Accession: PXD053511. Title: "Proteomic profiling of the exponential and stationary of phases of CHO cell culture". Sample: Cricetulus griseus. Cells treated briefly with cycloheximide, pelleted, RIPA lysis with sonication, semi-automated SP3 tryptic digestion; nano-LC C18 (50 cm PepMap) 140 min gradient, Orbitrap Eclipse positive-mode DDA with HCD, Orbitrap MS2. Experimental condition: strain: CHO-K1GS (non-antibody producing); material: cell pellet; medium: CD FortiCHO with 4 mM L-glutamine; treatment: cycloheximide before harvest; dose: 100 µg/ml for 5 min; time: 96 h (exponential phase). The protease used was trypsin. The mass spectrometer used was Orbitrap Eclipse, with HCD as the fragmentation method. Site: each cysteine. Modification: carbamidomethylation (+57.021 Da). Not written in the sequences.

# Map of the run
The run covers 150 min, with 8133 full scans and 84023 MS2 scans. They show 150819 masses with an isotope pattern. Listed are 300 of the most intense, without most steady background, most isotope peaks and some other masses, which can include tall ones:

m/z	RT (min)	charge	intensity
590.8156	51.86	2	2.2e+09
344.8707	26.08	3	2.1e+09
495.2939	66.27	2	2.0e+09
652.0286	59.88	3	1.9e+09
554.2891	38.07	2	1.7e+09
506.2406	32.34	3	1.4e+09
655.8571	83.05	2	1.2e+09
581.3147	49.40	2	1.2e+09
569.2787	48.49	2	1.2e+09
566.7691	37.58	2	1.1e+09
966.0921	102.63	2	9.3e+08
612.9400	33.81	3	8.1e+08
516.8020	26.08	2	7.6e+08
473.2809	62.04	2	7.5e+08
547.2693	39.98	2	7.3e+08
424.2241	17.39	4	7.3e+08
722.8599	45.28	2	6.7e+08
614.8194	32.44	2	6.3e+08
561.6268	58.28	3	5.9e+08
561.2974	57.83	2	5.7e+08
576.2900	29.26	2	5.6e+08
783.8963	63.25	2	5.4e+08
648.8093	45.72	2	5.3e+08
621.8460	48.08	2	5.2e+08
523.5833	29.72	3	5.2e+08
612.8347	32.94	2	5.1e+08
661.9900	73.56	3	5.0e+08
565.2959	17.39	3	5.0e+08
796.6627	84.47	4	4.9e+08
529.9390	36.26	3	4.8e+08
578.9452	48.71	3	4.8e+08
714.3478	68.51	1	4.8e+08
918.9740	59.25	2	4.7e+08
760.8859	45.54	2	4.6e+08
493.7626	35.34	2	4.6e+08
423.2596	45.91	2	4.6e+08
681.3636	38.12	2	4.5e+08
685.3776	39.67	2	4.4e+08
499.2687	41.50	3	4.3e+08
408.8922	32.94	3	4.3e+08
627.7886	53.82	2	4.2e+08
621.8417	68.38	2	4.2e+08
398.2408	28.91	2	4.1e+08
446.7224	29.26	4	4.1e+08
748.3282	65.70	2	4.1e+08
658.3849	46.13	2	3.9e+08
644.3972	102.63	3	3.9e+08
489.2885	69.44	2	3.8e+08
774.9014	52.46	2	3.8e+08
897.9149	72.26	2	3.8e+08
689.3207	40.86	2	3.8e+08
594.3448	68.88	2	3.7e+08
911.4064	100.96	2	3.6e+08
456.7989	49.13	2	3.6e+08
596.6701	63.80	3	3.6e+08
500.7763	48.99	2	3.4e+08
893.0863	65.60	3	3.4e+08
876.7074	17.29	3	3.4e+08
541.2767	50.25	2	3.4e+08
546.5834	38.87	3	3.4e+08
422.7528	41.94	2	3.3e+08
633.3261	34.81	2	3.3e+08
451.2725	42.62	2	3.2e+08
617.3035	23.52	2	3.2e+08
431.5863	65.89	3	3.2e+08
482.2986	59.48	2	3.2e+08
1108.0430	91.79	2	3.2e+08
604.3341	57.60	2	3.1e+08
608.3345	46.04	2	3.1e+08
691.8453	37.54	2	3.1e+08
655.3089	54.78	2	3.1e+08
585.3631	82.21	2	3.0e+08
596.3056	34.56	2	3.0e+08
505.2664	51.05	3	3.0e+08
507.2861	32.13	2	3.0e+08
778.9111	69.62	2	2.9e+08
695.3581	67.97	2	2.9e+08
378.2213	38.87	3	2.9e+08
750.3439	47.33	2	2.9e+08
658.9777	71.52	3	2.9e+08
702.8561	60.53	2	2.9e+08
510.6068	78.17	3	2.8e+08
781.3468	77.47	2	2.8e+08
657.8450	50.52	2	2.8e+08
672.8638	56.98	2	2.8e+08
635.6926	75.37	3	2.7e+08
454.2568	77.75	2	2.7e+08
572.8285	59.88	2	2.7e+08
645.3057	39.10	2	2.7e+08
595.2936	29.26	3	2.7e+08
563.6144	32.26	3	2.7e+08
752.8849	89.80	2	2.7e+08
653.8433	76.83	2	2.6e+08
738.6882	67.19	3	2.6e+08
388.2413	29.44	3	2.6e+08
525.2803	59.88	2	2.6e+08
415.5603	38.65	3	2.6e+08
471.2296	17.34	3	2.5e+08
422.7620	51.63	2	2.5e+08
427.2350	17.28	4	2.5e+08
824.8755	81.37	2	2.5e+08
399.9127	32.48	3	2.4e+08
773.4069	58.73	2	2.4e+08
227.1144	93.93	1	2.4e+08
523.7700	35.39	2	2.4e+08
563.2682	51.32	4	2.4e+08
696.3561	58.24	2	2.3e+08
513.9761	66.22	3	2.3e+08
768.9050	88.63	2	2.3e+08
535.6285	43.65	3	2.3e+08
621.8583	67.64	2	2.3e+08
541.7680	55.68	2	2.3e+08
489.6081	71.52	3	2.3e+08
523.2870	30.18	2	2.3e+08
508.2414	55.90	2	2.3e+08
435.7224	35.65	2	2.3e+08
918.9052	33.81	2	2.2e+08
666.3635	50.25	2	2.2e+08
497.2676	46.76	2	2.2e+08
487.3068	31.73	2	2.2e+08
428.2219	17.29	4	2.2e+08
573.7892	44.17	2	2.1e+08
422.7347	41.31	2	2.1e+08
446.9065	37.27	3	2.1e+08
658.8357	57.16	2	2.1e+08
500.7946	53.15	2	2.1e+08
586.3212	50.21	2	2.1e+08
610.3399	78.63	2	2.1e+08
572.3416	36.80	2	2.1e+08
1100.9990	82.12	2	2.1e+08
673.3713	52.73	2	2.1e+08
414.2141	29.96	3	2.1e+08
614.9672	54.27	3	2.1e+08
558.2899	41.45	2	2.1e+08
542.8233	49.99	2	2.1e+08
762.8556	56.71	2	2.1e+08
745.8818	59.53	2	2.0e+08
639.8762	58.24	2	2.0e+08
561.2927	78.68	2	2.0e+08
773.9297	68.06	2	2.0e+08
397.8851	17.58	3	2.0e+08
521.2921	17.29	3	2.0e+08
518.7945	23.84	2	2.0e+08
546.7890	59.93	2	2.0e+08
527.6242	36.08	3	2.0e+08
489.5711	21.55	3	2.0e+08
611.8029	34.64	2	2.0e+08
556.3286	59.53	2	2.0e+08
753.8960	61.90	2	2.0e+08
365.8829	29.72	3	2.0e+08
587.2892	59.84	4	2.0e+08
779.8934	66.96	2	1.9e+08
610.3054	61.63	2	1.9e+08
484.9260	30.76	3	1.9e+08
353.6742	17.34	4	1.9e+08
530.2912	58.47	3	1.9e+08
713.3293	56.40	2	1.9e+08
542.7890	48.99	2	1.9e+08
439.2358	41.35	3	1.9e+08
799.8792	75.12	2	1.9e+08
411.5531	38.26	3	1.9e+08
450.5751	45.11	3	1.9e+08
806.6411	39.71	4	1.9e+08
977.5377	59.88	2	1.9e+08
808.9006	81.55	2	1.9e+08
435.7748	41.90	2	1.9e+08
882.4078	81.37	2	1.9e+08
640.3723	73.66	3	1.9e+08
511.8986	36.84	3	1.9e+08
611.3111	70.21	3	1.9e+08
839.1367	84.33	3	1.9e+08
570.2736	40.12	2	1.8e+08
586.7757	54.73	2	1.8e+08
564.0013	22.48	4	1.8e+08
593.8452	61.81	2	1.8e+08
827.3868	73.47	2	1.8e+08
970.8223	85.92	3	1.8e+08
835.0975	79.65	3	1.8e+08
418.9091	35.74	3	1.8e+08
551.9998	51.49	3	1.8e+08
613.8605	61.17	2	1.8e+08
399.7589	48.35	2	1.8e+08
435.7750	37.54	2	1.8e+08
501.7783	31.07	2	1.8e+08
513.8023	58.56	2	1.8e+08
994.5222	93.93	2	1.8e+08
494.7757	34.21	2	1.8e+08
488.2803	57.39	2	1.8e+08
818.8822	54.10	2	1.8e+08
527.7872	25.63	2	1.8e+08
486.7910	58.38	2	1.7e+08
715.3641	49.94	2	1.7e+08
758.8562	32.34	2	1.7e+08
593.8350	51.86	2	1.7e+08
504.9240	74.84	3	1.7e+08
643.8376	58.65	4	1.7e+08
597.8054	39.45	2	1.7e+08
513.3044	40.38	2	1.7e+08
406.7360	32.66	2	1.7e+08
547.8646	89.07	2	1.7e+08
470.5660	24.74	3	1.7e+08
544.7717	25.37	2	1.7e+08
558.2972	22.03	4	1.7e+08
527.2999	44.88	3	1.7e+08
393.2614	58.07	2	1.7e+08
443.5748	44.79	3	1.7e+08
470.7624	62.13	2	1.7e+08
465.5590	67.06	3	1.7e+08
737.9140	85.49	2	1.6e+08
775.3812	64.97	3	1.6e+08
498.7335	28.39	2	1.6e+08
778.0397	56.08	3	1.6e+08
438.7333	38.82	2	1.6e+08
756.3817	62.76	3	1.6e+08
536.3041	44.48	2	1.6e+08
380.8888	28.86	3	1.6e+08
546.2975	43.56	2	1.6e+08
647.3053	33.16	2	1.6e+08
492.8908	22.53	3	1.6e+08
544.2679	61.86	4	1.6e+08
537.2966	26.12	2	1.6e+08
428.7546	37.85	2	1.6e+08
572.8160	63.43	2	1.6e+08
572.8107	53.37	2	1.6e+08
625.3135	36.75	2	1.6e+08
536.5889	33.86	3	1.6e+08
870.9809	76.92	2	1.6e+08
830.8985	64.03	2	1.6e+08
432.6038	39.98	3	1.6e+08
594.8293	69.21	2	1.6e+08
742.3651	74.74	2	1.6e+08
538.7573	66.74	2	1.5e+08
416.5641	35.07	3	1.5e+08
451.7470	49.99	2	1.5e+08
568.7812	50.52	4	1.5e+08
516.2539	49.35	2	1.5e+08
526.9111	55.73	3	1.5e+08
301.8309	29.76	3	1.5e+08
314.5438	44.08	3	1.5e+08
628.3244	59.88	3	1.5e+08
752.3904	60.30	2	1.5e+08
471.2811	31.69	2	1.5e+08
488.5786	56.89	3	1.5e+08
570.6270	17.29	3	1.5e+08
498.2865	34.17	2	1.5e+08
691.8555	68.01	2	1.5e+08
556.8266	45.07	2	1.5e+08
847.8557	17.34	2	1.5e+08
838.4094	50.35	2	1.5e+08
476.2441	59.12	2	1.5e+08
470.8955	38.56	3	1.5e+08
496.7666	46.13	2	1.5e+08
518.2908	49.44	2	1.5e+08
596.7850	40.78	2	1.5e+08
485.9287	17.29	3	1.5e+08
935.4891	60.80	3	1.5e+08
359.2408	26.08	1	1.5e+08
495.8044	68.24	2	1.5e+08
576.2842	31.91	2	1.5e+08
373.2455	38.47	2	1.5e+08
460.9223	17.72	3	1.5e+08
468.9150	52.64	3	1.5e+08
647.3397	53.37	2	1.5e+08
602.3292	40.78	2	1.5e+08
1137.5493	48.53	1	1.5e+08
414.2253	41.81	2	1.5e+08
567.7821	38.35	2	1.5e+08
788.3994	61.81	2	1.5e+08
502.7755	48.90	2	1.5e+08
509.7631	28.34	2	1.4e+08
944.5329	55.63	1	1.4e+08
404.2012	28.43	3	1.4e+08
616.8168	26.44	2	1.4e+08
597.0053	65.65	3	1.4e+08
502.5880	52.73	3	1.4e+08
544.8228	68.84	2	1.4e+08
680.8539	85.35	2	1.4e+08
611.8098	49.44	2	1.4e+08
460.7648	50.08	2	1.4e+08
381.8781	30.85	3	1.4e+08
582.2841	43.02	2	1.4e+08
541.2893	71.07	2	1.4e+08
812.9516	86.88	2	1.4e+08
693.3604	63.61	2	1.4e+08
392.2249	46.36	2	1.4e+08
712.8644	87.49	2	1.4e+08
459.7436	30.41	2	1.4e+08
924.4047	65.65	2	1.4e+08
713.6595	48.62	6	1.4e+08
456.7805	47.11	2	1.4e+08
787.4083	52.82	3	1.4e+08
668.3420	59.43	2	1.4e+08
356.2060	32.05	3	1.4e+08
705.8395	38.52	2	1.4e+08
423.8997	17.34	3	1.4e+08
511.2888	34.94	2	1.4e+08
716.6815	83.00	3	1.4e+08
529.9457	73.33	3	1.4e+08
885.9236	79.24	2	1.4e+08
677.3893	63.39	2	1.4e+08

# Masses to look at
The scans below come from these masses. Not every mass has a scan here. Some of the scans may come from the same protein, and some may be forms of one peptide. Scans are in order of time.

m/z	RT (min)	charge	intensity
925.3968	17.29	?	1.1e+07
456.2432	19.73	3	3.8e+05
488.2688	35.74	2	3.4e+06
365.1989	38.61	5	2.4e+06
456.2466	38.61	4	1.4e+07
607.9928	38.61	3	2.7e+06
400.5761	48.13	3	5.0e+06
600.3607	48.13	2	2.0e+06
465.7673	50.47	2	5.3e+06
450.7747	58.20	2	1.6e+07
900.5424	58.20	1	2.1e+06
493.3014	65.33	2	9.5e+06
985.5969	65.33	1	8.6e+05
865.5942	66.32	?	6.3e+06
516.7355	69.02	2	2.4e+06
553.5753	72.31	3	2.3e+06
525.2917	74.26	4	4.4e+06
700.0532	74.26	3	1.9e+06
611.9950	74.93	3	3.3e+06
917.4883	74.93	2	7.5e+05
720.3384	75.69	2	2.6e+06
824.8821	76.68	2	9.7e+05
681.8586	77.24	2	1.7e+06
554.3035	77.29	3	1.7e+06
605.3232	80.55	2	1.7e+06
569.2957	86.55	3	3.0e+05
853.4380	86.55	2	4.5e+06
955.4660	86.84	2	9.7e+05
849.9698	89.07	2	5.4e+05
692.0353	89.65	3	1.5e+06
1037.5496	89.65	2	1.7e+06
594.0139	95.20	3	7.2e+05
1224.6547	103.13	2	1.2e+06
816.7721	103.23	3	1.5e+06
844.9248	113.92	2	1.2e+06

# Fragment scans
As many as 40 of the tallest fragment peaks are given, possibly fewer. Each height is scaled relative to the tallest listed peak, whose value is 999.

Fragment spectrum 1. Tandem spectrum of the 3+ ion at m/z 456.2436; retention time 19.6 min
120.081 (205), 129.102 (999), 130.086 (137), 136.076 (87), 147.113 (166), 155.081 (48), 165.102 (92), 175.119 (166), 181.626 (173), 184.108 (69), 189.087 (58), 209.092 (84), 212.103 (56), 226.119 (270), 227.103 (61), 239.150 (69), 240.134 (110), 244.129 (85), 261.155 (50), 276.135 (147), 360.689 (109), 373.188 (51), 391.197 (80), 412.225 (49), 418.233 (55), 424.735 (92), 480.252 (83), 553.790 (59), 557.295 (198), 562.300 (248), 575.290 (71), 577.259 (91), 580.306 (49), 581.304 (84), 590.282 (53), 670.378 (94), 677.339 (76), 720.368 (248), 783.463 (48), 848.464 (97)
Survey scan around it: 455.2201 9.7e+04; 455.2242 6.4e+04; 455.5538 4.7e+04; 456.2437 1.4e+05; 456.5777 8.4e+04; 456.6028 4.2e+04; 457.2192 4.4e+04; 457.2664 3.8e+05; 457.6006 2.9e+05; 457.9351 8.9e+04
Fragment matches: y1 +K 147.11, y2 +N 261.16, y6 720.37, y6(2+) 360.69, y7 +K 848.46, y7(2+) 424.74, y9(2+) +FQ 562.30, b2 +DK 244.13, b3 +F 391.20, b8(2+) 480.25, b9(2+) +F 553.79, y1-H2O 129.10, y1-NH3 130.09, b2-H2O 226.12, b2-NH3 227.10, b3-H2O 373.19, internal PN-CO 184.11, internal PN 212.10, internal FQ 276.14, immonium F 120.08
First choice: DKFQKPNTFNK
Estimated probability: 99%

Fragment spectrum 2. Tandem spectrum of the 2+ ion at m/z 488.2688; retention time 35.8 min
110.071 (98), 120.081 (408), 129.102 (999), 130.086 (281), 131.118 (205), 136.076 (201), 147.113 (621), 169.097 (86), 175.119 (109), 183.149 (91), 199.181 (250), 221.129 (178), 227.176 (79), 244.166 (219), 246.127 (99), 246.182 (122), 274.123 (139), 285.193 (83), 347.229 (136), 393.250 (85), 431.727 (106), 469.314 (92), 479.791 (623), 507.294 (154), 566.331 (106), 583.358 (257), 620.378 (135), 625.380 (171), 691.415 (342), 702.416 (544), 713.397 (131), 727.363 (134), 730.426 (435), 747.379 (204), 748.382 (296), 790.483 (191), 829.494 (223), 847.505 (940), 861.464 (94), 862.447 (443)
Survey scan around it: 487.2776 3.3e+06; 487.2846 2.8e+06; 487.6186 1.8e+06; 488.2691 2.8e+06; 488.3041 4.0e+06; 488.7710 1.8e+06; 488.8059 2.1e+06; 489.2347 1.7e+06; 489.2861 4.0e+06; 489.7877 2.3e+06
Fragment matches: y1 +K 147.11, y3 +SI 347.23, y6 +NQL 702.42, y7 +C 862.45, y7(2+) 431.73, b2 +LC 274.12, y1-H2O 129.10, y1-NH3 130.09, a2 246.13
First choice: LCNQLSIK
Estimated probability: 99%
Likely interfering peptide: KGVAINFVK, charge 2, m/z 488.30; its peaks: y2 246.18, b3 285.19, y3 393.25, b5 469.31, y4 507.29, b6 583.36, y5 620.38, y6 691.42, b7 730.43, y7 790.48, b8 829.49, y8 847.51

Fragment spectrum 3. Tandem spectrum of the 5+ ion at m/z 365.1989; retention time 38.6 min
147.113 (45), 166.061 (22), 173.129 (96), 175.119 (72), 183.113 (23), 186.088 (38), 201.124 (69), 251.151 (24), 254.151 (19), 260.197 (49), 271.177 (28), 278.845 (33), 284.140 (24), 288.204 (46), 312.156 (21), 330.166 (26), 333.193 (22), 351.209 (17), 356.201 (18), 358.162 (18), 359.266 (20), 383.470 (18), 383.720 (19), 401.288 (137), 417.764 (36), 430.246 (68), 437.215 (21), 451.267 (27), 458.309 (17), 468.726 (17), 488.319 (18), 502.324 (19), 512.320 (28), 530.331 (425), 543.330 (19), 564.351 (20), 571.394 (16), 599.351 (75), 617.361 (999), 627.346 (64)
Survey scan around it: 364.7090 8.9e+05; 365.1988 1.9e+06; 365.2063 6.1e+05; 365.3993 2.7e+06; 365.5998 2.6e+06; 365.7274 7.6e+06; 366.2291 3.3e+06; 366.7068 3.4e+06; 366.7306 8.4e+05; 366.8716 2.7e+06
Fragment matches: y1 +K 147.11, y2 +L 260.20, y3 +V 359.27, y8(2+) 417.76, y8(3+) 278.85
First choice: DGELHVAEHPAGHLVLK
Estimated probability: 90%

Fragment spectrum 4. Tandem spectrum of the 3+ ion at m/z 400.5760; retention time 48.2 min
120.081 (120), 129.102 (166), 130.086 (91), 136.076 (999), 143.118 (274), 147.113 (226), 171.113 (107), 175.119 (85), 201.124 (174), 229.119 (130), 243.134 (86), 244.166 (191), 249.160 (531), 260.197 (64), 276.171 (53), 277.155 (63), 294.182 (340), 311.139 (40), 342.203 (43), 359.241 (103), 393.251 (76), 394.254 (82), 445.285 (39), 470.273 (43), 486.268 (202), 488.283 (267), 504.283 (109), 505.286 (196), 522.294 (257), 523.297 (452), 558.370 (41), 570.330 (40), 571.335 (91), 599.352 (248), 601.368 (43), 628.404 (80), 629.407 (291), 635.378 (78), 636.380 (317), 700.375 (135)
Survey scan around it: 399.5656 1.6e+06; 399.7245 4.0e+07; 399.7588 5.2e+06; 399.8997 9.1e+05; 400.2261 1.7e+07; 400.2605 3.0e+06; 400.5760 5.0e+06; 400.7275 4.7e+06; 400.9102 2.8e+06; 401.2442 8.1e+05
Fragment matches: y1 +R 175.12, y3 +AI 359.24, y4 +E 488.28, y5 +I 601.37, b4 486.27, b5 +L 599.35, y4-H2O 470.27
First choice: LRSELIEAIR
Estimated probability: 90%

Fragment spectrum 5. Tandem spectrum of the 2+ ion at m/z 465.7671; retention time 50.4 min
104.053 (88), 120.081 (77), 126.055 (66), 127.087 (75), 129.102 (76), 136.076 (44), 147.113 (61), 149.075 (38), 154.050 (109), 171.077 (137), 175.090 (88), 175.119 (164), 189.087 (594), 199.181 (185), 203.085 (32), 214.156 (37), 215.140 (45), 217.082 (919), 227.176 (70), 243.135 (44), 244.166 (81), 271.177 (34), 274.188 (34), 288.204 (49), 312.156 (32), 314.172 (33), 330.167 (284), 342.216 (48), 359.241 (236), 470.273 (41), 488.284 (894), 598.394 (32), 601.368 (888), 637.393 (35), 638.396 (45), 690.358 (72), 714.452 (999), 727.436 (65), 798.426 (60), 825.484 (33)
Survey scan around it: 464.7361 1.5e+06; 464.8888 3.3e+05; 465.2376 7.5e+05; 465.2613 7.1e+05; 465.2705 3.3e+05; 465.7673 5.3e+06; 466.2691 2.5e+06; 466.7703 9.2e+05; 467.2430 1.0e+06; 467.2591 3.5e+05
Relative to scan 4, the neutral mass is about 269.19 Da lighter. Shared peaks include that scan's y1, y3, y4 and y5. Shifted by that mass: that scan's b4 to 217.08 (b2 here), b5 to 330.17 (b3 here).
Fragment matches: y1 +R 175.12, y2 +I 288.20, y3 +A 359.24, y4 +E 488.28, y5 +I 601.37, y6 +L 714.45, b2 +SE 217.08, b3 +L 330.17, y2-NH3 271.18, y3-NH3 342.22, y4-H2O 470.27, y7-H2O 825.48, b3-H2O 312.16, a2 189.09, internal LI-CO 199.18, internal EL-CO 215.14, internal LI 227.18, internal EL 243.14, internal IEA 314.17
First choice: SELIEAIR
Estimated probability: 99%

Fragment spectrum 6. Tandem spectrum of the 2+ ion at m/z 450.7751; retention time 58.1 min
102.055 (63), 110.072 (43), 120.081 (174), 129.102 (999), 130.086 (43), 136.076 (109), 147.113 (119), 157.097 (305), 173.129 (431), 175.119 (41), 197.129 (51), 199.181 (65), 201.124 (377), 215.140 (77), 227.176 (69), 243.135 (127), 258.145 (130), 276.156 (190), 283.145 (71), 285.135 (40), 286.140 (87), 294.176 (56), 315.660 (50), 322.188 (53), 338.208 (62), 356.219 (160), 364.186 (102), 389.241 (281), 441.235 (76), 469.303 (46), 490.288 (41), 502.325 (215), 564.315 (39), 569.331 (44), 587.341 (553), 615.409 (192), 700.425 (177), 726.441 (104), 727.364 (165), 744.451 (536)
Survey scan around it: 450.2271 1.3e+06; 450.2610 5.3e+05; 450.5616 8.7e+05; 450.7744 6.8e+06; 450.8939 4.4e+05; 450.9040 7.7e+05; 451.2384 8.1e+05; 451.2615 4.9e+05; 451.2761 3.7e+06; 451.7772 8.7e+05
Fragment matches: y1 +K 147.11, y2 +E 276.16, y3 +L 389.24, y4 +L 502.33, y5 +I 615.41, y6 +E 744.45, b2 +GV 157.10, b3 +E 286.14, y1-NH3 130.09, y6-H2O 726.44, a2 129.10, a3 258.15, internal IL-CO 199.18, internal EI-CO 215.14, internal IL 227.18, internal EI 243.14, internal EIL-H2O 338.21, internal EIL 356.22, internal EILL 469.30, immonium E 102.06
First choice: GVEILLEK
Estimated probability: 99%

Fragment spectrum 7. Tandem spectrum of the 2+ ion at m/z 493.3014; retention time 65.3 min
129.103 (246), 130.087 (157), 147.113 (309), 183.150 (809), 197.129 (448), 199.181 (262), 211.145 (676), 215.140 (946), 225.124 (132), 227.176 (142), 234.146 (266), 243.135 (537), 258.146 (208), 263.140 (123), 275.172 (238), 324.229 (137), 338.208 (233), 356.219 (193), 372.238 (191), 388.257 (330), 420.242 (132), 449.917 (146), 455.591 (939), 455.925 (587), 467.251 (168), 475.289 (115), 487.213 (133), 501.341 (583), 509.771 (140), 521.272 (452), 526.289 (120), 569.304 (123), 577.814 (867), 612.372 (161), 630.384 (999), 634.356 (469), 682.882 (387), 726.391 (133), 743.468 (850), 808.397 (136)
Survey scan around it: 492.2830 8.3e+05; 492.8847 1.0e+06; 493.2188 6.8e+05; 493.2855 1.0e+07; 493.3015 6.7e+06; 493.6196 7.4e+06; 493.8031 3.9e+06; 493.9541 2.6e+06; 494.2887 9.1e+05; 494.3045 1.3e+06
Fragment matches: y1 +K 147.11, y2 +Q 275.17, y3 +L 388.26, y4 +L 501.34, y5 +E 630.38, y6 +I 743.47, y6(2+) 372.24, b2 +EI 243.14, b3 +I 356.22, y1-H2O 129.10, y1-NH3 130.09, y2-NH3 258.15, y5-H2O 612.37, b2-H2O 225.12, b3-H2O 338.21, b4-H2O 467.25, a2 215.14, internal II-CO 199.18, internal II 227.18
First choice: EIIELLQK
Estimated probability: 99%

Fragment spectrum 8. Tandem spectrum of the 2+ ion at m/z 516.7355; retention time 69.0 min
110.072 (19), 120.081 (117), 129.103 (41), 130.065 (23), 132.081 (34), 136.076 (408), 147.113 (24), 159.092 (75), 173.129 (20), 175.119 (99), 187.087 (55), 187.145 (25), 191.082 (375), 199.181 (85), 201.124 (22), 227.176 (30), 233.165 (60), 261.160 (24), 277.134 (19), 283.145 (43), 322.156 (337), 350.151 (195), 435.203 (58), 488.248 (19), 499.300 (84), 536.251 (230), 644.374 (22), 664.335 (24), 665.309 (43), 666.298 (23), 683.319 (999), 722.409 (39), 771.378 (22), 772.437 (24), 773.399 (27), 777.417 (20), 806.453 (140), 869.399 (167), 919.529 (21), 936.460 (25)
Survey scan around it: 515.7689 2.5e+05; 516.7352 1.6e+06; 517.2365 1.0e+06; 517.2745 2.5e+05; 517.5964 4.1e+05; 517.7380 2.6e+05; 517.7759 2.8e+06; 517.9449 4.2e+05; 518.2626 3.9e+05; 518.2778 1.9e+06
Fragment matches: y1 +R 175.12, y3 +ME 435.20, y4 +T 536.25, y5 +F 683.32, y6 +W 869.40, b2 +YW 350.15, y5-H2O 665.31, y5-NH3 666.30, a2 322.16, immonium F 120.08, immonium Y 136.08, immonium W 159.09
First choice: YWFTMER
Estimated probability: 99%

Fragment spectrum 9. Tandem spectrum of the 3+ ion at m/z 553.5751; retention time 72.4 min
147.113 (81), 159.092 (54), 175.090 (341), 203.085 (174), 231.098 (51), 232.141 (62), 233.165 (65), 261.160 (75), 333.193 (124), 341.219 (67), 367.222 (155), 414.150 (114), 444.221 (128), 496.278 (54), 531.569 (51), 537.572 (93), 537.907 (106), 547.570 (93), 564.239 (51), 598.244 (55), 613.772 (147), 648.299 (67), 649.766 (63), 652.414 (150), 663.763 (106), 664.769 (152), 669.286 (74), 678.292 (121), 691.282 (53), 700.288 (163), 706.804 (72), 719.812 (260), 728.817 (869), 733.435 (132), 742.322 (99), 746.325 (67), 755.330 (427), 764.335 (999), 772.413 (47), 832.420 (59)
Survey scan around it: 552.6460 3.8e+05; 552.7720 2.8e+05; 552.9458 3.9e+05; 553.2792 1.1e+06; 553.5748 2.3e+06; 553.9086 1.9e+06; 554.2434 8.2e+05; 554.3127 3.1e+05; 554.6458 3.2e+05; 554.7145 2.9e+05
Fragment matches: y1 +K 147.11, y2 +W 333.19, y5 +GEE 648.30, y7 +AL 832.42, y10(2+) +AAD[+37.9469] 564.24, y11(2+) +V 613.77, y12(2+) +E 678.29, y13(2+) +T 728.82, y14(2+) +A 764.34, b2 +MA 203.09, y3-H2O 444.22, y12-H2O(2+) 669.29, y13-H2O(2+) 719.81, y14-H2O(2+) 755.33, a2 175.09, parent-H2O(3+) 547.57, internal TE 231.10, immonium W 159.09
First choice: MATEVAADALGEEWK + a calcium ion in place of two protons (+37.947 Da) (site open)
Estimated probability: 90%

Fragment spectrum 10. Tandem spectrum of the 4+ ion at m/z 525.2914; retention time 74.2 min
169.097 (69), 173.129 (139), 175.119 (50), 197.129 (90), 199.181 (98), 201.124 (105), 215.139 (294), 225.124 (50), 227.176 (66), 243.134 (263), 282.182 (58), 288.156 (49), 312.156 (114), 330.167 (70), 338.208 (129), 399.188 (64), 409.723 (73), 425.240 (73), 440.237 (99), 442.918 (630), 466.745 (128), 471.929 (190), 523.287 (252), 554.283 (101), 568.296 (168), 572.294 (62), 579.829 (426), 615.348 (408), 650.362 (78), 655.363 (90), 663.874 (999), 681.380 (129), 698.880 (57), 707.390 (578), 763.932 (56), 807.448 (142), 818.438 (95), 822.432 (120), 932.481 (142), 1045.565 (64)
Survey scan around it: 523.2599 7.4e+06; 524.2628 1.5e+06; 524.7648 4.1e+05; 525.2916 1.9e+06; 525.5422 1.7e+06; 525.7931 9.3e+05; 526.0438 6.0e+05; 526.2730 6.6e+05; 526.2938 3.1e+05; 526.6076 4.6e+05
Fragment matches: y1 +R 175.12, y4 +GHA 440.24, y5 +Q 568.30, y6 +L 681.38, y7 +H 818.44, y7(2+) 409.72, y8 +N 932.48, y8(2+) 466.75, y9 +L 1045.57, y9(2+) 523.29, y10(2+) +L 579.83, y11(2+) +A 615.35, y12(2+) +P 663.87, y12(3+) 442.92, y13(2+) +S 707.39, y13(3+) 471.93, y14(2+) +I 763.93, y15(2+) +S 807.45, b2 +EL 243.13, b5 +LES 572.29, y12-NH3(2+) 655.36, y13-NH3(2+) 698.88, b2-H2O 225.12, b3-H2O 338.21, b5-H2O 554.28, a2 215.14, internal PA 169.10, internal SI-CO 173.13, internal LL-CO 199.18, internal SI 201.12, internal LL 227.18, internal PAL 282.18, internal SIS 288.16, internal LES-H2O 312.16, internal LES 330.17
First choice: ELLESISPALLNHLQGHAR
Estimated probability: 99%

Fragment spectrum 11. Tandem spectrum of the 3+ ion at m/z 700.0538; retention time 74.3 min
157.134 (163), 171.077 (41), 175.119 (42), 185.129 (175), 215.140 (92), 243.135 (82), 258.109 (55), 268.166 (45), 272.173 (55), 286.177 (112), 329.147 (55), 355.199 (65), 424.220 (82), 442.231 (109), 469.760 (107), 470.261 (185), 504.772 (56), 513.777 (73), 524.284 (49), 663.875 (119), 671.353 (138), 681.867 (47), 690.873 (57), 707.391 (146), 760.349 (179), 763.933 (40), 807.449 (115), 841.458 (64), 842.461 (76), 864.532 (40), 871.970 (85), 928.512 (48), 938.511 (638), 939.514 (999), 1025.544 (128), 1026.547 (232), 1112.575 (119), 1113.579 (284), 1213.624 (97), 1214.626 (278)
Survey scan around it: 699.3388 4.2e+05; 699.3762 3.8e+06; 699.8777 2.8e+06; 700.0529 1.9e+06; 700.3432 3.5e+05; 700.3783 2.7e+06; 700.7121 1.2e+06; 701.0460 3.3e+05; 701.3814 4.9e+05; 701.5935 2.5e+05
The same neutral mass as scan 10, in a different charge state and at about the same time. The peaks in common include scan 10's b2, y1, y12(2+), y13(2+), y14(2+) and y15(2+).
Fragment matches: y1 +R 175.12, y12(2+) 663.88, y13(2+) +S 707.39, y14(2+) +I 763.93, y15(2+) +S 807.45, y16(2+) +E 871.97, y17(2+) +L 928.51, b2 +EL 243.14, a2 215.14
First choice: ELLESISPALLNHLQGHAR
Estimated probability: 90%
Likely interfering peptide: ALTSSPGIFSYVR, charge 2, m/z 699.38; its peaks: b2 185.13, b3 286.18, y4 524.28, y5 671.35, y7 841.46, y8 938.51, y9 1025.54, y10 1112.58, y11 1213.62

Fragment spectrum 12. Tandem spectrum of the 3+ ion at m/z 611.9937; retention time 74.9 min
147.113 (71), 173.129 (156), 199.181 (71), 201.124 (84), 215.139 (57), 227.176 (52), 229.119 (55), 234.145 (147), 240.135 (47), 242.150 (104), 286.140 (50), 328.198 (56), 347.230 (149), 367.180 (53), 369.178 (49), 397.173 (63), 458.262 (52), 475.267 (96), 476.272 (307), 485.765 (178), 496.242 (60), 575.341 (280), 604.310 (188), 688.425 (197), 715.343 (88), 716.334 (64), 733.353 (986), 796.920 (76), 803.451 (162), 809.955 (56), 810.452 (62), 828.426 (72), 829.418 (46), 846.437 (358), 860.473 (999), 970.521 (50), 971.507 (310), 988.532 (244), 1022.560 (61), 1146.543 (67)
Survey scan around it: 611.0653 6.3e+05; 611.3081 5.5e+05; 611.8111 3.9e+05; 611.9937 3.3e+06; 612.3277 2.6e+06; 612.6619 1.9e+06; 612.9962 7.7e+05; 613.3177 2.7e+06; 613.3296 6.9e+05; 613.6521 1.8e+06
Fragment matches: y1 +K 147.11, y2 +S 234.15, y3 +L 347.23, y4 +E 476.27, y5 +V 575.34, y6 +L 688.43, y7 +D 803.45, y8 +G 860.47, y9 +Q 988.53, b3 +KQA 328.20, b4 +F 475.27, b5 +E 604.31, b6 +E 733.35, b6(2+) 367.18, b7 +L 846.44, b10 +QGD 1146.54, y4-H2O 458.26, y9-H2O 970.52, y9-NH3 971.51, y9-H2O(2+) 485.77, b2-NH3 240.14, b6-H2O 715.34, b7-H2O 828.43, b7-NH3 829.42, internal LS-CO 173.13, internal LS 201.12, internal DL 229.12, internal LQ 242.15, internal GDL 286.14
First choice: KQAFEELQGDLVELSK
Estimated probability: 99%

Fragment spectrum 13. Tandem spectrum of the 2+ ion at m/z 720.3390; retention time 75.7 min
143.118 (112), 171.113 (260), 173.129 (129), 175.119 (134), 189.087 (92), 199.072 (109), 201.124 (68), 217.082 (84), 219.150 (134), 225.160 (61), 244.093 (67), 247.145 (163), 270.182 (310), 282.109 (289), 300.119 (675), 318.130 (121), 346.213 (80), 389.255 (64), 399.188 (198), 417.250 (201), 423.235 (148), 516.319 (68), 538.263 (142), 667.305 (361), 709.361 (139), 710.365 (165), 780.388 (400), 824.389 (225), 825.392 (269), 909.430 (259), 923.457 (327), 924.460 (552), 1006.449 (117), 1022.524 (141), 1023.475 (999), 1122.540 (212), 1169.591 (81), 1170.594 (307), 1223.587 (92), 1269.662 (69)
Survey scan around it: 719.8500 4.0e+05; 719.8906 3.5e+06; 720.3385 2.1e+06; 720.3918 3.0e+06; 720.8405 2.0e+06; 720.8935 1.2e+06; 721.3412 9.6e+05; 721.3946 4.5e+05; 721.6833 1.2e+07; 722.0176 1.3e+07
Fragment matches: y1 +R 175.12, y3 +TF 423.24, y4 +D 538.26, y5 +E 667.31, y6 +I 780.39, y7 +E 909.43, y8 +N 1023.48, y9 +V 1122.54, y10 +T 1223.59, b2 +DT 217.08, b3 +T 318.13, y8-NH3 1006.45, b2-H2O 199.07, b3-H2O 300.12, b4-H2O 399.19, a2 189.09, internal TV-CO 173.13, internal TV 201.12, internal NE 244.09
First choice: DTTVNEIEDTFR
Estimated probability: 99%
Likely interfering peptide: AVVFVVDSATFQR, charge 2, m/z 719.89; its peaks: b2 171.11, b3 270.18, b4 417.25, b5 516.32, y6 709.36, y7 824.39, y8 923.46, y9 1022.52, y10 1169.59

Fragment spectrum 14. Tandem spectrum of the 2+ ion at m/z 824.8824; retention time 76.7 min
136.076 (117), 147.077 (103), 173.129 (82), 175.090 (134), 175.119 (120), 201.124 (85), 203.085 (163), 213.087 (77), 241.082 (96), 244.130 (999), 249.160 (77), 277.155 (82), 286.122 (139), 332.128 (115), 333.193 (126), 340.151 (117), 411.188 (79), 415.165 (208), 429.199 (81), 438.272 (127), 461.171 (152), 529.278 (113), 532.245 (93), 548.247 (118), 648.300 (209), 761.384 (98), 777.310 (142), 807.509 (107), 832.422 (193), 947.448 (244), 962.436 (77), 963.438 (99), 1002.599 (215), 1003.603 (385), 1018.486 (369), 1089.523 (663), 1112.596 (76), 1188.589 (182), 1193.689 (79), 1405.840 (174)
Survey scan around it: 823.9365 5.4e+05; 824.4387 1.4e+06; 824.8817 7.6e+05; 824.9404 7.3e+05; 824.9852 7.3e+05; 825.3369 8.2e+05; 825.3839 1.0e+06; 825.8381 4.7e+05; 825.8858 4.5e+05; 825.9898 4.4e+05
Compared with scan 9, this peptide measures about 9.95 Da lighter. Recurring here: that scan's b2, y2, y5 and y7.
Fragment matches: y2 +WK 333.19, y5 +GEE 648.30, y6 +L 761.38, y7 +A 832.42, y8 +D 947.45, y9 +A 1018.49, y10 +A 1089.52, y11 +V 1188.59, b2 +MA 203.09, b3 +T[+27.9949] 332.13, b4 +E 461.17, a2 175.09, internal AT[+27.9949]EV 429.20
First choice: MAT[+27.9949]EVAADALGEEWK
Estimated probability: 85%
Next best: none of these 15%

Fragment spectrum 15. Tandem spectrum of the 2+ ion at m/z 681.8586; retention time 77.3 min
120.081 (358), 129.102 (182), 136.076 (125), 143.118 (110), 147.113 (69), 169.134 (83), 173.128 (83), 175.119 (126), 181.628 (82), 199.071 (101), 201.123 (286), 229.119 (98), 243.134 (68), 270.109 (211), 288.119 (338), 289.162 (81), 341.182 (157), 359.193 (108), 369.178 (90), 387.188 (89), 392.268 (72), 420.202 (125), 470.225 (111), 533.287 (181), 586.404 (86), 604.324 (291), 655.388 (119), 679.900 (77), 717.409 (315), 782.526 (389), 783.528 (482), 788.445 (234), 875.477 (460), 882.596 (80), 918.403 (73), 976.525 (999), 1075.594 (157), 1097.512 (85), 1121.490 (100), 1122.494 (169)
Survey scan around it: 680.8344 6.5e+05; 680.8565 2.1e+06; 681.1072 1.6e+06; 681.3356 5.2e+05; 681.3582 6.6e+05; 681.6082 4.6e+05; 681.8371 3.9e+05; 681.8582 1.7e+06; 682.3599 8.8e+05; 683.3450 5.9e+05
Fragment matches: y1 +R 175.12, y2 +N 289.16, y3 +M 420.20, y4 +L 533.29, y5 +A 604.32, y6 +L 717.41, y7 +A 788.45, y8 +S 875.48, y9 +T 976.53, y10 +V 1075.59, b3 +ESA 288.12, b4 +V 387.19, b2-H2O 199.07, b3-H2O 270.11, b4-H2O 369.18, b5-H2O 470.23, a4 359.19, internal VT-CO 173.13, internal VT 201.12
First choice: ESAVTSALALMNR
Estimated probability: 99%

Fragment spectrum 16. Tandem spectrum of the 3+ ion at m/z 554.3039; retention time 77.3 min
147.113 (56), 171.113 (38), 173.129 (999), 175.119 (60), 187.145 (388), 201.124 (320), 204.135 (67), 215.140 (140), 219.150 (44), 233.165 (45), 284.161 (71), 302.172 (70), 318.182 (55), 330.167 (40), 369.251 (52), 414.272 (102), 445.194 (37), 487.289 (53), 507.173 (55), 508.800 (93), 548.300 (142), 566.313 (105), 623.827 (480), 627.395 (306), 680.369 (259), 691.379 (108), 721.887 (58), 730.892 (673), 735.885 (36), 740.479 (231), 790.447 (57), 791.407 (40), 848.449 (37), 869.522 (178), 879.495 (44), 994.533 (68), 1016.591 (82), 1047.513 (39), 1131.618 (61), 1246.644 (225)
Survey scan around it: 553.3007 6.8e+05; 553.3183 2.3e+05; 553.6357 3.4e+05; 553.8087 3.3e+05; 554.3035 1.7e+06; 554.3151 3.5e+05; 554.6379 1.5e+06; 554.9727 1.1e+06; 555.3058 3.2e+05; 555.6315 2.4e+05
Fragment matches: y1 +K 147.11, y2 +G 204.14, y4 +PL 414.27, y6 +GR 627.40, y7 +I 740.48, y8 +E 869.52, y9 +F 1016.59, y9(2+) 508.80, y10 +D 1131.62, y10(2+) 566.31, y11 +D 1246.64, y11(2+) 623.83, y12(2+) +I 680.37, y13(2+) +T 730.89, b2 +SL 201.12, b3 +T 302.17, y13-H2O(2+) 721.89, b3-H2O 284.16, a2 173.13, parent-H2O(3+) 548.30, internal LT-CO 187.15, internal LT 215.14, internal TID 330.17, internal TIDD 445.19, internal DDFE 507.17
First choice: SLTIDDFEIGRPLGK
Estimated probability: 99%
Likely interfering peptide: IGFVGFPSVGK, charge 2, m/z 554.32; its peaks: b2 171.11, b3 318.18, y5 487.29, y7 691.38, y8 790.45, y10 994.53

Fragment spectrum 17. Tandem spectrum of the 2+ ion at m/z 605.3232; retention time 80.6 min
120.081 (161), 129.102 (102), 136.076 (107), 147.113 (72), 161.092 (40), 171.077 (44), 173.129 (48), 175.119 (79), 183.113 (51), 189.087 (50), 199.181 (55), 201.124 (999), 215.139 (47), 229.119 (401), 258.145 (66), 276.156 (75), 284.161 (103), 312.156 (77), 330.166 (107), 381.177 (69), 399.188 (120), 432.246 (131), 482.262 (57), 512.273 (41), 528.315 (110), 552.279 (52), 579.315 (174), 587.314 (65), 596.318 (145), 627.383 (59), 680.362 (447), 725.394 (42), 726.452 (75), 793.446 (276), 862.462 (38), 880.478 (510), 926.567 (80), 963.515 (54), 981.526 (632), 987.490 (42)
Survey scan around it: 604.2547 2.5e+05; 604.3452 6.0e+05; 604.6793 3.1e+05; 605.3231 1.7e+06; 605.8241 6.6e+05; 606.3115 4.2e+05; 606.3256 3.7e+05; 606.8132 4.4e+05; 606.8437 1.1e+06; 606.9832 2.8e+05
Fragment matches: y1 +K 147.11, y2 +E 276.16, y4 +GV 432.25, y5 +F 579.32, y6 +T 680.36, y7 +L 793.45, y8 +S 880.48, y9 +T 981.53, b2 +DL 229.12, b3 +T 330.17, y1-H2O 129.10, y2-H2O 258.15, y8-H2O 862.46, y9-H2O 963.52, y9-H2O(2+) 482.26, b3-H2O 312.16, b4-H2O 399.19, b5-H2O 512.27, a2 201.12, parent-H2O(2+) 596.32, internal TS-CO 161.09, internal TS-H2O 171.08, internal TS 189.09, internal LT 215.14, immonium F 120.08
First choice: DLTSLTFGVEK
Estimated probability: 99%

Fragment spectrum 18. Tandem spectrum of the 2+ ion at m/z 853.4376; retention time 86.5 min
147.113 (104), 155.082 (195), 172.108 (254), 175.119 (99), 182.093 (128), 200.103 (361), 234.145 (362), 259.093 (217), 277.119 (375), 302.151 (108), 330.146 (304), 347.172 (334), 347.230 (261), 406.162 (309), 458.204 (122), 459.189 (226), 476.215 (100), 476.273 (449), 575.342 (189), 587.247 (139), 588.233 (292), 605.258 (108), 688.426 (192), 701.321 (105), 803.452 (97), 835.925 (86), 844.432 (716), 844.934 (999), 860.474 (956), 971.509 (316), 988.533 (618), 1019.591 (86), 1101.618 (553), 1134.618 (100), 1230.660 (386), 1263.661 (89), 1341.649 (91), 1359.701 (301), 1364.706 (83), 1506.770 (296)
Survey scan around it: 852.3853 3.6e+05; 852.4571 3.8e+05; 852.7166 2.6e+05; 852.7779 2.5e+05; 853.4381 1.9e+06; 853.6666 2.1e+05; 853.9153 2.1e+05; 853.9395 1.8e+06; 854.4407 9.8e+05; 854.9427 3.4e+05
Compared with scan 12, this peptide measures about 128.10 Da lighter. Shared peaks include scan 12's y2, y3, y4, y5, y6, y7, y8 and y9. Shifted by that mass: that scan's b3 to 200.10 (b2 here), b4 to 347.17 (b3 here), b5 to 476.22 (b4 here), b6 to 605.26 (b5 here).
Fragment matches: y1 +K 147.11, y2 +S 234.15, y3 +L 347.23, y4 +E 476.27, y5 +V 575.34, y6 +L 688.43, y7 +D 803.45, y8 +G 860.47, y9 +Q 988.53, y10 +L 1101.62, y11 +E 1230.66, y12 +E 1359.70, y13 +F 1506.77, b2 +QA 200.10, b3 +F 347.17, b4 +E 476.22, b5 +E 605.26, y9-NH3 971.51, b2-H2O 182.09, b3-NH3 330.15, b4-H2O 458.20, b4-NH3 459.19, b5-H2O 587.25, b5-NH3 588.23, b6-NH3 701.32, a2 172.11, parent-H2O(2+) 844.43, internal EE 259.09, internal FE 277.12, internal FEE 406.16, parent-H2O(2+)+i 844.93
First choice: QAFEELQGDLVELSK
Estimated probability: 99%

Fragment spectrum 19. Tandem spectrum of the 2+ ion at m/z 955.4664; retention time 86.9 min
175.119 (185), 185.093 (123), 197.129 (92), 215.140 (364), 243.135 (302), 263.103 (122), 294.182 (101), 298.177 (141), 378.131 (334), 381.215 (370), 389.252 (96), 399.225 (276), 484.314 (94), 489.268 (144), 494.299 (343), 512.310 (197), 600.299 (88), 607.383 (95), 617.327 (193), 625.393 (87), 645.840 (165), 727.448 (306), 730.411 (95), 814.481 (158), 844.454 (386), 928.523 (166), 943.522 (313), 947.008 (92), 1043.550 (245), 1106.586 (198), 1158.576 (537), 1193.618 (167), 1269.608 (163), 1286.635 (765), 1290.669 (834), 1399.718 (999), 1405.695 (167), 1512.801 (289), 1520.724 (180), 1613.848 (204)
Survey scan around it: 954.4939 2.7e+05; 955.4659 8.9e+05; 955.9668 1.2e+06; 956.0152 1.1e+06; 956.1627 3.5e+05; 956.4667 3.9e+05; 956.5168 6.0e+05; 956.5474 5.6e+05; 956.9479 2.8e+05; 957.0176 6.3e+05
Fragment matches: y4 489.27, y5 +Q 617.33, y6 +I 730.41, y7 +N 844.45, y8 +V 943.52, y9 +Y 1106.59, y10 +S 1193.62, y11 +P 1290.67, y11(2+) 645.84, y12 +D 1405.70, y13 +D 1520.72, b2 +EL 243.14, y5-NH3 600.30, a2 215.14, internal FDD 378.13
First choice: ELFDDPSYVNIQNLDK
Estimated probability: 99%
Likely interfering peptide: SPLTILQDDNSPGALTLR, charge 2, m/z 956.02; its peaks: y1 175.12, b2 185.09, b3 298.18, y3 389.25, b4 399.23, b5 512.31, b6 625.39, y7 727.45, y8 814.48, y9 928.52, y10 1043.55, y11 1158.58, y12 1286.64, y13 1399.72, y14 1512.80, y15 1613.85

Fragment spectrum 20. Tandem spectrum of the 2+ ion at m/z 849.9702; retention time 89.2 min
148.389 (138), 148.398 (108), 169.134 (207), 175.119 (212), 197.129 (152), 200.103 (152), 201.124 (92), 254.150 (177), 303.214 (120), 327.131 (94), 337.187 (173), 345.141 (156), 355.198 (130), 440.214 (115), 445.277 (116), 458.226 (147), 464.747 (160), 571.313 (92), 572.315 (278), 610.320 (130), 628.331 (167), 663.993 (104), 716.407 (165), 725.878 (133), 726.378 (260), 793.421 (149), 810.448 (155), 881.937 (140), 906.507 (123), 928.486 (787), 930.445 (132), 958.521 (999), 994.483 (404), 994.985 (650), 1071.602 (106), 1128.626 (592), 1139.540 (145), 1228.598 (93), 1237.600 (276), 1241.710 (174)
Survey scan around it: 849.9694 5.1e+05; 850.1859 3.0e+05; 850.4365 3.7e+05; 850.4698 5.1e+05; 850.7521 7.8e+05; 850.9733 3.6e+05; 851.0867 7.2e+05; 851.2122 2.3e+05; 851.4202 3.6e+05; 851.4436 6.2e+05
Fragment matches: y4 445.28, y9 958.52, y10 +L 1071.60, y11 +G 1128.63, y12 +L 1241.71, b4 345.14, b5 +L 458.23, b6 +L 571.31, b7 +G 628.33, b4-H2O 327.13, b5-H2O 440.21, b7-H2O 610.32, internal GLPS 355.20
First choice: SAADLLGLPSTVEGLQK
Estimated probability: 90%

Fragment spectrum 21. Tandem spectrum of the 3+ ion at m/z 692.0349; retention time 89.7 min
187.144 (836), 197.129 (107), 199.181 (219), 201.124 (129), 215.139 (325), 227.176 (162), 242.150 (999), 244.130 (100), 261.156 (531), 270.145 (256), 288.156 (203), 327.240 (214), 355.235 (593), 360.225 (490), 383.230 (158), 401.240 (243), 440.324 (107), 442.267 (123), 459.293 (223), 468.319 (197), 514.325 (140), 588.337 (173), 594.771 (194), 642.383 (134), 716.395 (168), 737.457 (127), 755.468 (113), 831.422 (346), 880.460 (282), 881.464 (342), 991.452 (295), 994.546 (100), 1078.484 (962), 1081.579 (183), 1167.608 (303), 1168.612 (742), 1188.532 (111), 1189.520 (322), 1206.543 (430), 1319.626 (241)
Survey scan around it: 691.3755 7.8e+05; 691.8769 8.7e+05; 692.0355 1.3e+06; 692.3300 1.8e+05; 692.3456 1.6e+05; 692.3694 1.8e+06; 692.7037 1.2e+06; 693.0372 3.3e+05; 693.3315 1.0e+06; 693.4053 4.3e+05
Fragment matches: y2 +NK 261.16, y3 +V 360.23, y4 +V 459.29, y5 +E 588.34, y6 +Q 716.40, y7 +D 831.42, y8 +C 991.45, y9 +S 1078.48, y10 +Q 1206.54, y11 +L 1319.63, b3 +GAI 242.15, b4 +I 355.24, b5 +L 468.32, b7 +SS 642.38, b8 +L 755.47, y2-NH3 244.13, y4-NH3 442.27, y10-H2O 1188.53, y10-NH3 1189.52, y10-H2O(2+) 594.77, b8-H2O 737.46, a4 327.24, a5 440.32, internal II-CO 199.18, internal LS 201.12, internal II 227.18, internal LSS-H2O 270.15, internal LSS 288.16, internal ILSS 401.24
First choice: GAIILSSLLQSCDQEVVNK
Estimated probability: 99%

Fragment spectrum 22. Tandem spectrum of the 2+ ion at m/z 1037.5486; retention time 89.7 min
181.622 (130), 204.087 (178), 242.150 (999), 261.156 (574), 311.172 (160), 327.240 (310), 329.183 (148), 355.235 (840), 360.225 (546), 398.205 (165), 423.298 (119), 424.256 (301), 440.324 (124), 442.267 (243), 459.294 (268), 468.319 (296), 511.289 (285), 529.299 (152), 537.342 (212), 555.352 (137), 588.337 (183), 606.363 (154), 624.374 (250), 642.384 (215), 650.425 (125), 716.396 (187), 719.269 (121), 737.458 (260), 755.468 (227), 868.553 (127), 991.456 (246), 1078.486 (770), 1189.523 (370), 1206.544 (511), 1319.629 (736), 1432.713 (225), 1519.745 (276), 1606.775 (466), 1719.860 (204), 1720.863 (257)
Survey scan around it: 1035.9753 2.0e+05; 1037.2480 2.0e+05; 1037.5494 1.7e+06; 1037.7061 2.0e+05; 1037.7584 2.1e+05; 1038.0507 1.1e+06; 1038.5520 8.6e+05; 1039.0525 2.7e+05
Same neutral mass as scan 21, in a different charge state and at about the same time. Shared peaks include scan 21's y3, y4, y5, y6, y8, y9, y10 and y11.
Fragment matches: y2 +NK 261.16, y3 +V 360.23, y4 +V 459.29, y5 +E 588.34, y6 +Q 716.40, y8 +CD 991.46, y9 +S 1078.49, y10 +Q 1206.54, y11 +L 1319.63, y12 +L 1432.71, y13 +S 1519.75, y14 +S 1606.78, y15 +L 1719.86, b3 +GAI 242.15, b4 +I 355.24, b5 +L 468.32, b6 +S 555.35, b7 +S 642.38, b8 +L 755.47, b9 +L 868.55, y4-NH3 442.27, y10-NH3 1189.52, b6-H2O 537.34, b7-H2O 624.37, b8-H2O 737.46, a4 327.24, a5 440.32, internal LQS-H2O 311.17, internal LQS 329.18, y15+i 1720.86
First choice: GAIILSSLLQSCDQEVVNK
Estimated probability: 99%

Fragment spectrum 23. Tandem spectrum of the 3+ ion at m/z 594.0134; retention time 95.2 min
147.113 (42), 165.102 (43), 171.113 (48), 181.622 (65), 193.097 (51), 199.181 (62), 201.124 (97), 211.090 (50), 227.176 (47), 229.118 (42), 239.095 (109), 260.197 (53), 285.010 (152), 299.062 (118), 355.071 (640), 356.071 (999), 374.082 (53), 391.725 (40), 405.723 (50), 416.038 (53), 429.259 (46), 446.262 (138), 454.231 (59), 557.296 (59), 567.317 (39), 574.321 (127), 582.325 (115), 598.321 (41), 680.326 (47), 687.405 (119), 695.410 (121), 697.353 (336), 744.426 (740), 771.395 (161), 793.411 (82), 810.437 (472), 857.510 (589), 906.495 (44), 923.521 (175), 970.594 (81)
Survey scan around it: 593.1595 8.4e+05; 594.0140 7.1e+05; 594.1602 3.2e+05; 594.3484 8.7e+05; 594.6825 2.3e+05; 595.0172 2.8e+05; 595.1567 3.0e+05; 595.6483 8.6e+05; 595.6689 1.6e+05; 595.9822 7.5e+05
Fragment matches: y1 +K 147.11, y2 +L 260.20, y4 +GE 446.26, y5 +Q 574.32, y6 +L 687.41, y7 +G 744.43, y8 +L 857.51, y8(2+) 429.26, y9 +L 970.59, b2 +DI 229.12, b6 697.35, b7 +L 810.44, b7(2+) 405.72, b8 +L 923.52, y5-NH3 557.30, b6-NH3 680.33, b7-NH3 793.41, b8-NH3 906.50, a2 201.12, internal LG 171.11, internal LL-CO 199.18, internal LL 227.18, internal PENL 454.23, internal PENLL 567.32
First choice: DIKPENLLLGLQGELK
Estimated probability: 99%

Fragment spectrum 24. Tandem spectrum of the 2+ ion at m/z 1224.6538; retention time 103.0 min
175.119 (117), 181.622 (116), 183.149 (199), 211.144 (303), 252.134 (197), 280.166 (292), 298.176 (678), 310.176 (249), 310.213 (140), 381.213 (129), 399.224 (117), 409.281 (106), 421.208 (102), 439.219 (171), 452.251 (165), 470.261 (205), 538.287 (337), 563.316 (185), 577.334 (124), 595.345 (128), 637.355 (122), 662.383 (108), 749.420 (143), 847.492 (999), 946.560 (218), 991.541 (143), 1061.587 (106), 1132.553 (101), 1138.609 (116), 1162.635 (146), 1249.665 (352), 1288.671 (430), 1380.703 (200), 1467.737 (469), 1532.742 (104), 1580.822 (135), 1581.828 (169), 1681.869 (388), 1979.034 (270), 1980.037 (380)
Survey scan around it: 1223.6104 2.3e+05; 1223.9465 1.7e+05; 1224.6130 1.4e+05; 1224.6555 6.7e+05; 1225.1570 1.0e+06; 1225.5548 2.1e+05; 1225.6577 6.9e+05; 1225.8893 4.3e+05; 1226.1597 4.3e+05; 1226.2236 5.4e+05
Fragment matches: y2 +YK 310.18, y3 +E 439.22, y4 +V 538.29, y5 +V 637.36, y7 +PL 847.49, y8 +V 946.56, y9 +D 1061.59, y10 +T 1162.64, y11 +S 1249.67, y12 +M 1380.70, y13 +S 1467.74, y14 +L 1580.82, y15 +T 1681.87, y18 +PTV 1979.03, y21(2+) +PLS 1138.61, b5 470.26, y3-H2O 421.21, b3-H2O 252.13, b5-H2O 452.25, b8-H2O 749.42, internal PL-CO 183.15, internal PL 211.14, internal PLS-H2O 280.17, internal PLS 298.18, internal VPL 310.21, internal TPLS 399.22, internal VPLV 409.28, internal PLSPTV 595.35, y14+i 1581.83, y18+i 1980.04
First choice: ATPLSPTVTLSMSTDVPLVVEYK
Estimated probability: 99%
Likely interfering peptide: LISDFEDTDGEGGAYTDNELDEPAEESLVSSITR, charge 3, m/z 1225.55; its peaks: y1 175.12, y5 563.32, y6 662.38, y9 991.54, y12 1288.67, y14 1532.74

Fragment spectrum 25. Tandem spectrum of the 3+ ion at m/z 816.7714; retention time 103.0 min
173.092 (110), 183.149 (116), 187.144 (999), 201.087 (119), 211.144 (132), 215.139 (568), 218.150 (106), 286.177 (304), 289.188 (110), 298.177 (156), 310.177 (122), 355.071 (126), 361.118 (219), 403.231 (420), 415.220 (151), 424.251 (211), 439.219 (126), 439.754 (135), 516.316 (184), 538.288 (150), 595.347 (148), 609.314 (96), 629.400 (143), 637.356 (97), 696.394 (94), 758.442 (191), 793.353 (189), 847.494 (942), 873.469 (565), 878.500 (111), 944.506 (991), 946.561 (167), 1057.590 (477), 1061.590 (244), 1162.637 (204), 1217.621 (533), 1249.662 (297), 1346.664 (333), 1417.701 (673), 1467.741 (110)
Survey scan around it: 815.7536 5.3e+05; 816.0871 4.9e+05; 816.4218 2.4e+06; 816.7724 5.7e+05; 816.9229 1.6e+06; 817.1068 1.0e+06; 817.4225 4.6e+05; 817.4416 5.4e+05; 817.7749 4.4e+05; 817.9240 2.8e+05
The same neutral mass as scan 24, in a different charge state and at about the same time. Shared peaks include scan 24's y4, y5, y7, y8, y9, y10, y11 and y13.
Fragment matches: y2 +YK 310.18, y3 +E 439.22, y4 +V 538.29, y5 +V 637.36, y7 +PL 847.49, y7(2+) 424.25, y8 +V 946.56, y9 +D 1061.59, y10 +T 1162.64, y11 +S 1249.66, y13 +SM 1467.74, b2 +AT 173.09, internal PLS 298.18, internal PLSPTV 595.35
First choice: ATPLSPTVTLSMSTDVPLVVEYK
Estimated probability: 99%
Likely interfering peptide: TIAECLADELINAAK, charge 2, m/z 816.42; its peaks: b2 215.14, y2 218.15, b3 286.18, y3 289.19, y4 403.23, b4 415.22, y5 516.32, y6 629.40, y7 758.44, y8 873.47, y9 944.51, y10 1057.59, y11 1217.62, y12 1346.66, y13 1417.70

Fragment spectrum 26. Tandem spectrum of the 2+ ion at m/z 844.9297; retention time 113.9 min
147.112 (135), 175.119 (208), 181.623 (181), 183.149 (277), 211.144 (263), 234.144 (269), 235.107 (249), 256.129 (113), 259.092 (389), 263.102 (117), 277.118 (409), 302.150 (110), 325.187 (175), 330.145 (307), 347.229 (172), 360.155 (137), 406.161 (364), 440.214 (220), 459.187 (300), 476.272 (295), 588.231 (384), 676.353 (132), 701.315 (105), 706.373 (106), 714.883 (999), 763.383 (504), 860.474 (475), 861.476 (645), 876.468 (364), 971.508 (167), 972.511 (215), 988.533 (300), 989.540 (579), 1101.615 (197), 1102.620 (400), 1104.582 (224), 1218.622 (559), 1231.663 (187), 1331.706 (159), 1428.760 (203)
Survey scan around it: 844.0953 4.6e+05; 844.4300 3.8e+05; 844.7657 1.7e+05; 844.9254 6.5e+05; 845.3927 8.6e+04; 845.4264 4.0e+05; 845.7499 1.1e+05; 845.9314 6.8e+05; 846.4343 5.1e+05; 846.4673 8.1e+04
Compared with scan 18, the neutral mass is about 17.02 Da lighter. Recurring here: scan 18's y1, y2, y3, y4, y8, y9 and y10. Moved by the same mass: that scan's b4 to 459.19, b5 to 588.23.
Fragment matches: y1 +K 147.11, y2 +S 234.14, y3 +L 347.23, y4 +E 476.27, y8 860.47, y9 +Q 988.53, y10 +L 1101.62, b3 +[-17.0265]-QAF 330.15, b4 +E 459.19, b5 +E 588.23, b6 +L 701.32, y9-NH3 971.51, a3 302.15, internal FEE 406.16
First choice: [-17.0265]-QAFEELQGDLVELSK
Estimated probability: 90%

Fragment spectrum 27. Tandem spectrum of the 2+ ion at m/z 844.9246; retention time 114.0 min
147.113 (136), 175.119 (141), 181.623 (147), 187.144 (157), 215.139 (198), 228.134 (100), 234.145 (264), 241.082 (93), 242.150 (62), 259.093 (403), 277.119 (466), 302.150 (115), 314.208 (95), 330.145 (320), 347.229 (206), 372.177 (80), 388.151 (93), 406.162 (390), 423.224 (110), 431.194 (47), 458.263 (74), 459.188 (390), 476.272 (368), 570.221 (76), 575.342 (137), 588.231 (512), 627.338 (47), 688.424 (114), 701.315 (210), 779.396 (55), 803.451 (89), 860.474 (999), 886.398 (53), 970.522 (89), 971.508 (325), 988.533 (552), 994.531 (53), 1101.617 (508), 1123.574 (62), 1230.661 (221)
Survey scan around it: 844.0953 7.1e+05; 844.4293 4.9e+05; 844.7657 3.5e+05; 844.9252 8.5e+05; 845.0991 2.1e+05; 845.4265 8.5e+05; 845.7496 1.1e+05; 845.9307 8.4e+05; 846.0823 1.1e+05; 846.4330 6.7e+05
The same precursor as scan 26 and at about the same time. Shared peaks include scan 26's b6, y1, y2, y3, y4, y8, y9 and y10.
Fragment matches: y1 +K 147.11, y2 +S 234.15, y3 +L 347.23, y4 +E 476.27, y5 +V 575.34, y6 +L 688.42, y7 +D 803.45, y8 +G 860.47, y9 +Q 988.53, y10 +L 1101.62, y11 +E 1230.66, b3 +[-17.0265]-QAF 330.15, b4 +E 459.19, b5 +E 588.23, b6 +L 701.32, b8 +QG 886.40, y4-H2O 458.26, y9-H2O 970.52, y9-NH3 971.51, b5-H2O 570.22, a3 302.15, a4 431.19, internal EE-H2O 241.08, internal LQ 242.15, internal EE 259.09, internal FE 277.12, internal EEL 372.18, internal FEE-H2O 388.15, internal FEE 406.16
First choice: [-17.0265]-QAFEELQGDLVELSK
Estimated probability: 99%

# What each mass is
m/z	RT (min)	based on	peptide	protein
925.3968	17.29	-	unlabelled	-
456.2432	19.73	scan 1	DKFQKPNTFNK	Pum3
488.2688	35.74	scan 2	LCNQLSIK	Mrpl48
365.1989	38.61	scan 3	DGELHVAEHPAGHLVLK	Pum3
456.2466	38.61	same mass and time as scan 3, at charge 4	DGELHVAEHPAGHLVLK	Pum3
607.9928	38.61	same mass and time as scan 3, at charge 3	DGELHVAEHPAGHLVLK	Pum3
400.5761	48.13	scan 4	LRSELIEAIR	Pum3
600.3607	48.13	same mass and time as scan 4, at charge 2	LRSELIEAIR	Pum3
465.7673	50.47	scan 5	SELIEAIR	Pum3
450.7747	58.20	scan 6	GVEILLEK	Pum3
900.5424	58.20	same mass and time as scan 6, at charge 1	GVEILLEK	Pum3
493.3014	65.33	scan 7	EIIELLQK	Pum3
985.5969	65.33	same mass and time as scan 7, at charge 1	EIIELLQK	Pum3
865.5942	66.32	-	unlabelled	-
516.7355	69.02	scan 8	YWFTMER	Atp6ap1
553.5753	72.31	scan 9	MATEVAADALGEEWK plus a calcium ion in place of two protons (+37.947 Da), site not determined	Rps6
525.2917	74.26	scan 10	ELLESISPALLNHLQGHAR	Pum3
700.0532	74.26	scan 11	ELLESISPALLNHLQGHAR	Pum3
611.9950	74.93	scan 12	KQAFEELQGDLVELSK	Pum3
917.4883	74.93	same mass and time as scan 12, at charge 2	KQAFEELQGDLVELSK	Pum3
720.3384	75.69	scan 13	DTTVNEIEDTFR	Atp6v1f
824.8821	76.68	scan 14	MAT[+27.9949]EVAADALGEEWK	Rps6
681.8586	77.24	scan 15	ESAVTSALALMNR	Aurkb
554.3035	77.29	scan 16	SLTIDDFEIGRPLGK	Aurkb
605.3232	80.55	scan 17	DLTSLTFGVEK	Atp6ap1
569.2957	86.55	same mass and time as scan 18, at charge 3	QAFEELQGDLVELSK	Pum3
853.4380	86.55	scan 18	QAFEELQGDLVELSK	Pum3
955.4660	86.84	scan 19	ELFDDPSYVNIQNLDK	Shc1
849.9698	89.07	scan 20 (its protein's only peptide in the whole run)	SAADLLGLPSTVEGLQK	Efcab14 (rests on one peptide)
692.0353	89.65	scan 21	GAIILSSLLQSCDQEVVNK	Pum3
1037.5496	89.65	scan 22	GAIILSSLLQSCDQEVVNK	Pum3
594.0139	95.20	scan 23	DIKPENLLLGLQGELK	Aurkb
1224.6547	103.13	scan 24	ATPLSPTVTLSMSTDVPLVVEYK	PCNA
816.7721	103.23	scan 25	ATPLSPTVTLSMSTDVPLVVEYK	PCNA
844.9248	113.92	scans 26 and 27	[-17.0265]-QAFEELQGDLVELSK	Pum3

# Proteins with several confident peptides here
- Scans 1, 3, 4, 5, 6, 7, 10, 11, 12, 18, 21, 22, 26 and 27: 10 peptides of Pumilio homolog 3 (Pum3, A0A9J7GRI4). These scans cover residues 94-104, 210-225, 357-366, 471-478, 495-513, 557-573, 613-631 and 652-659 of its 662 residues.
- Scans 8 and 17: 2 peptides of V-type proton ATPase subunit S1 (Atp6ap1, A0A8C2M6J7). These scans cover residues 278-288 and 332-338 of its 463 residues.
- Scans 15, 16 and 23: 3 peptides of non-specific serine/threonine protein kinase (Aurkb, A0A3L7GPC7). These scans cover residues 32-44, 70-84 and 199-214 of its 339 residues.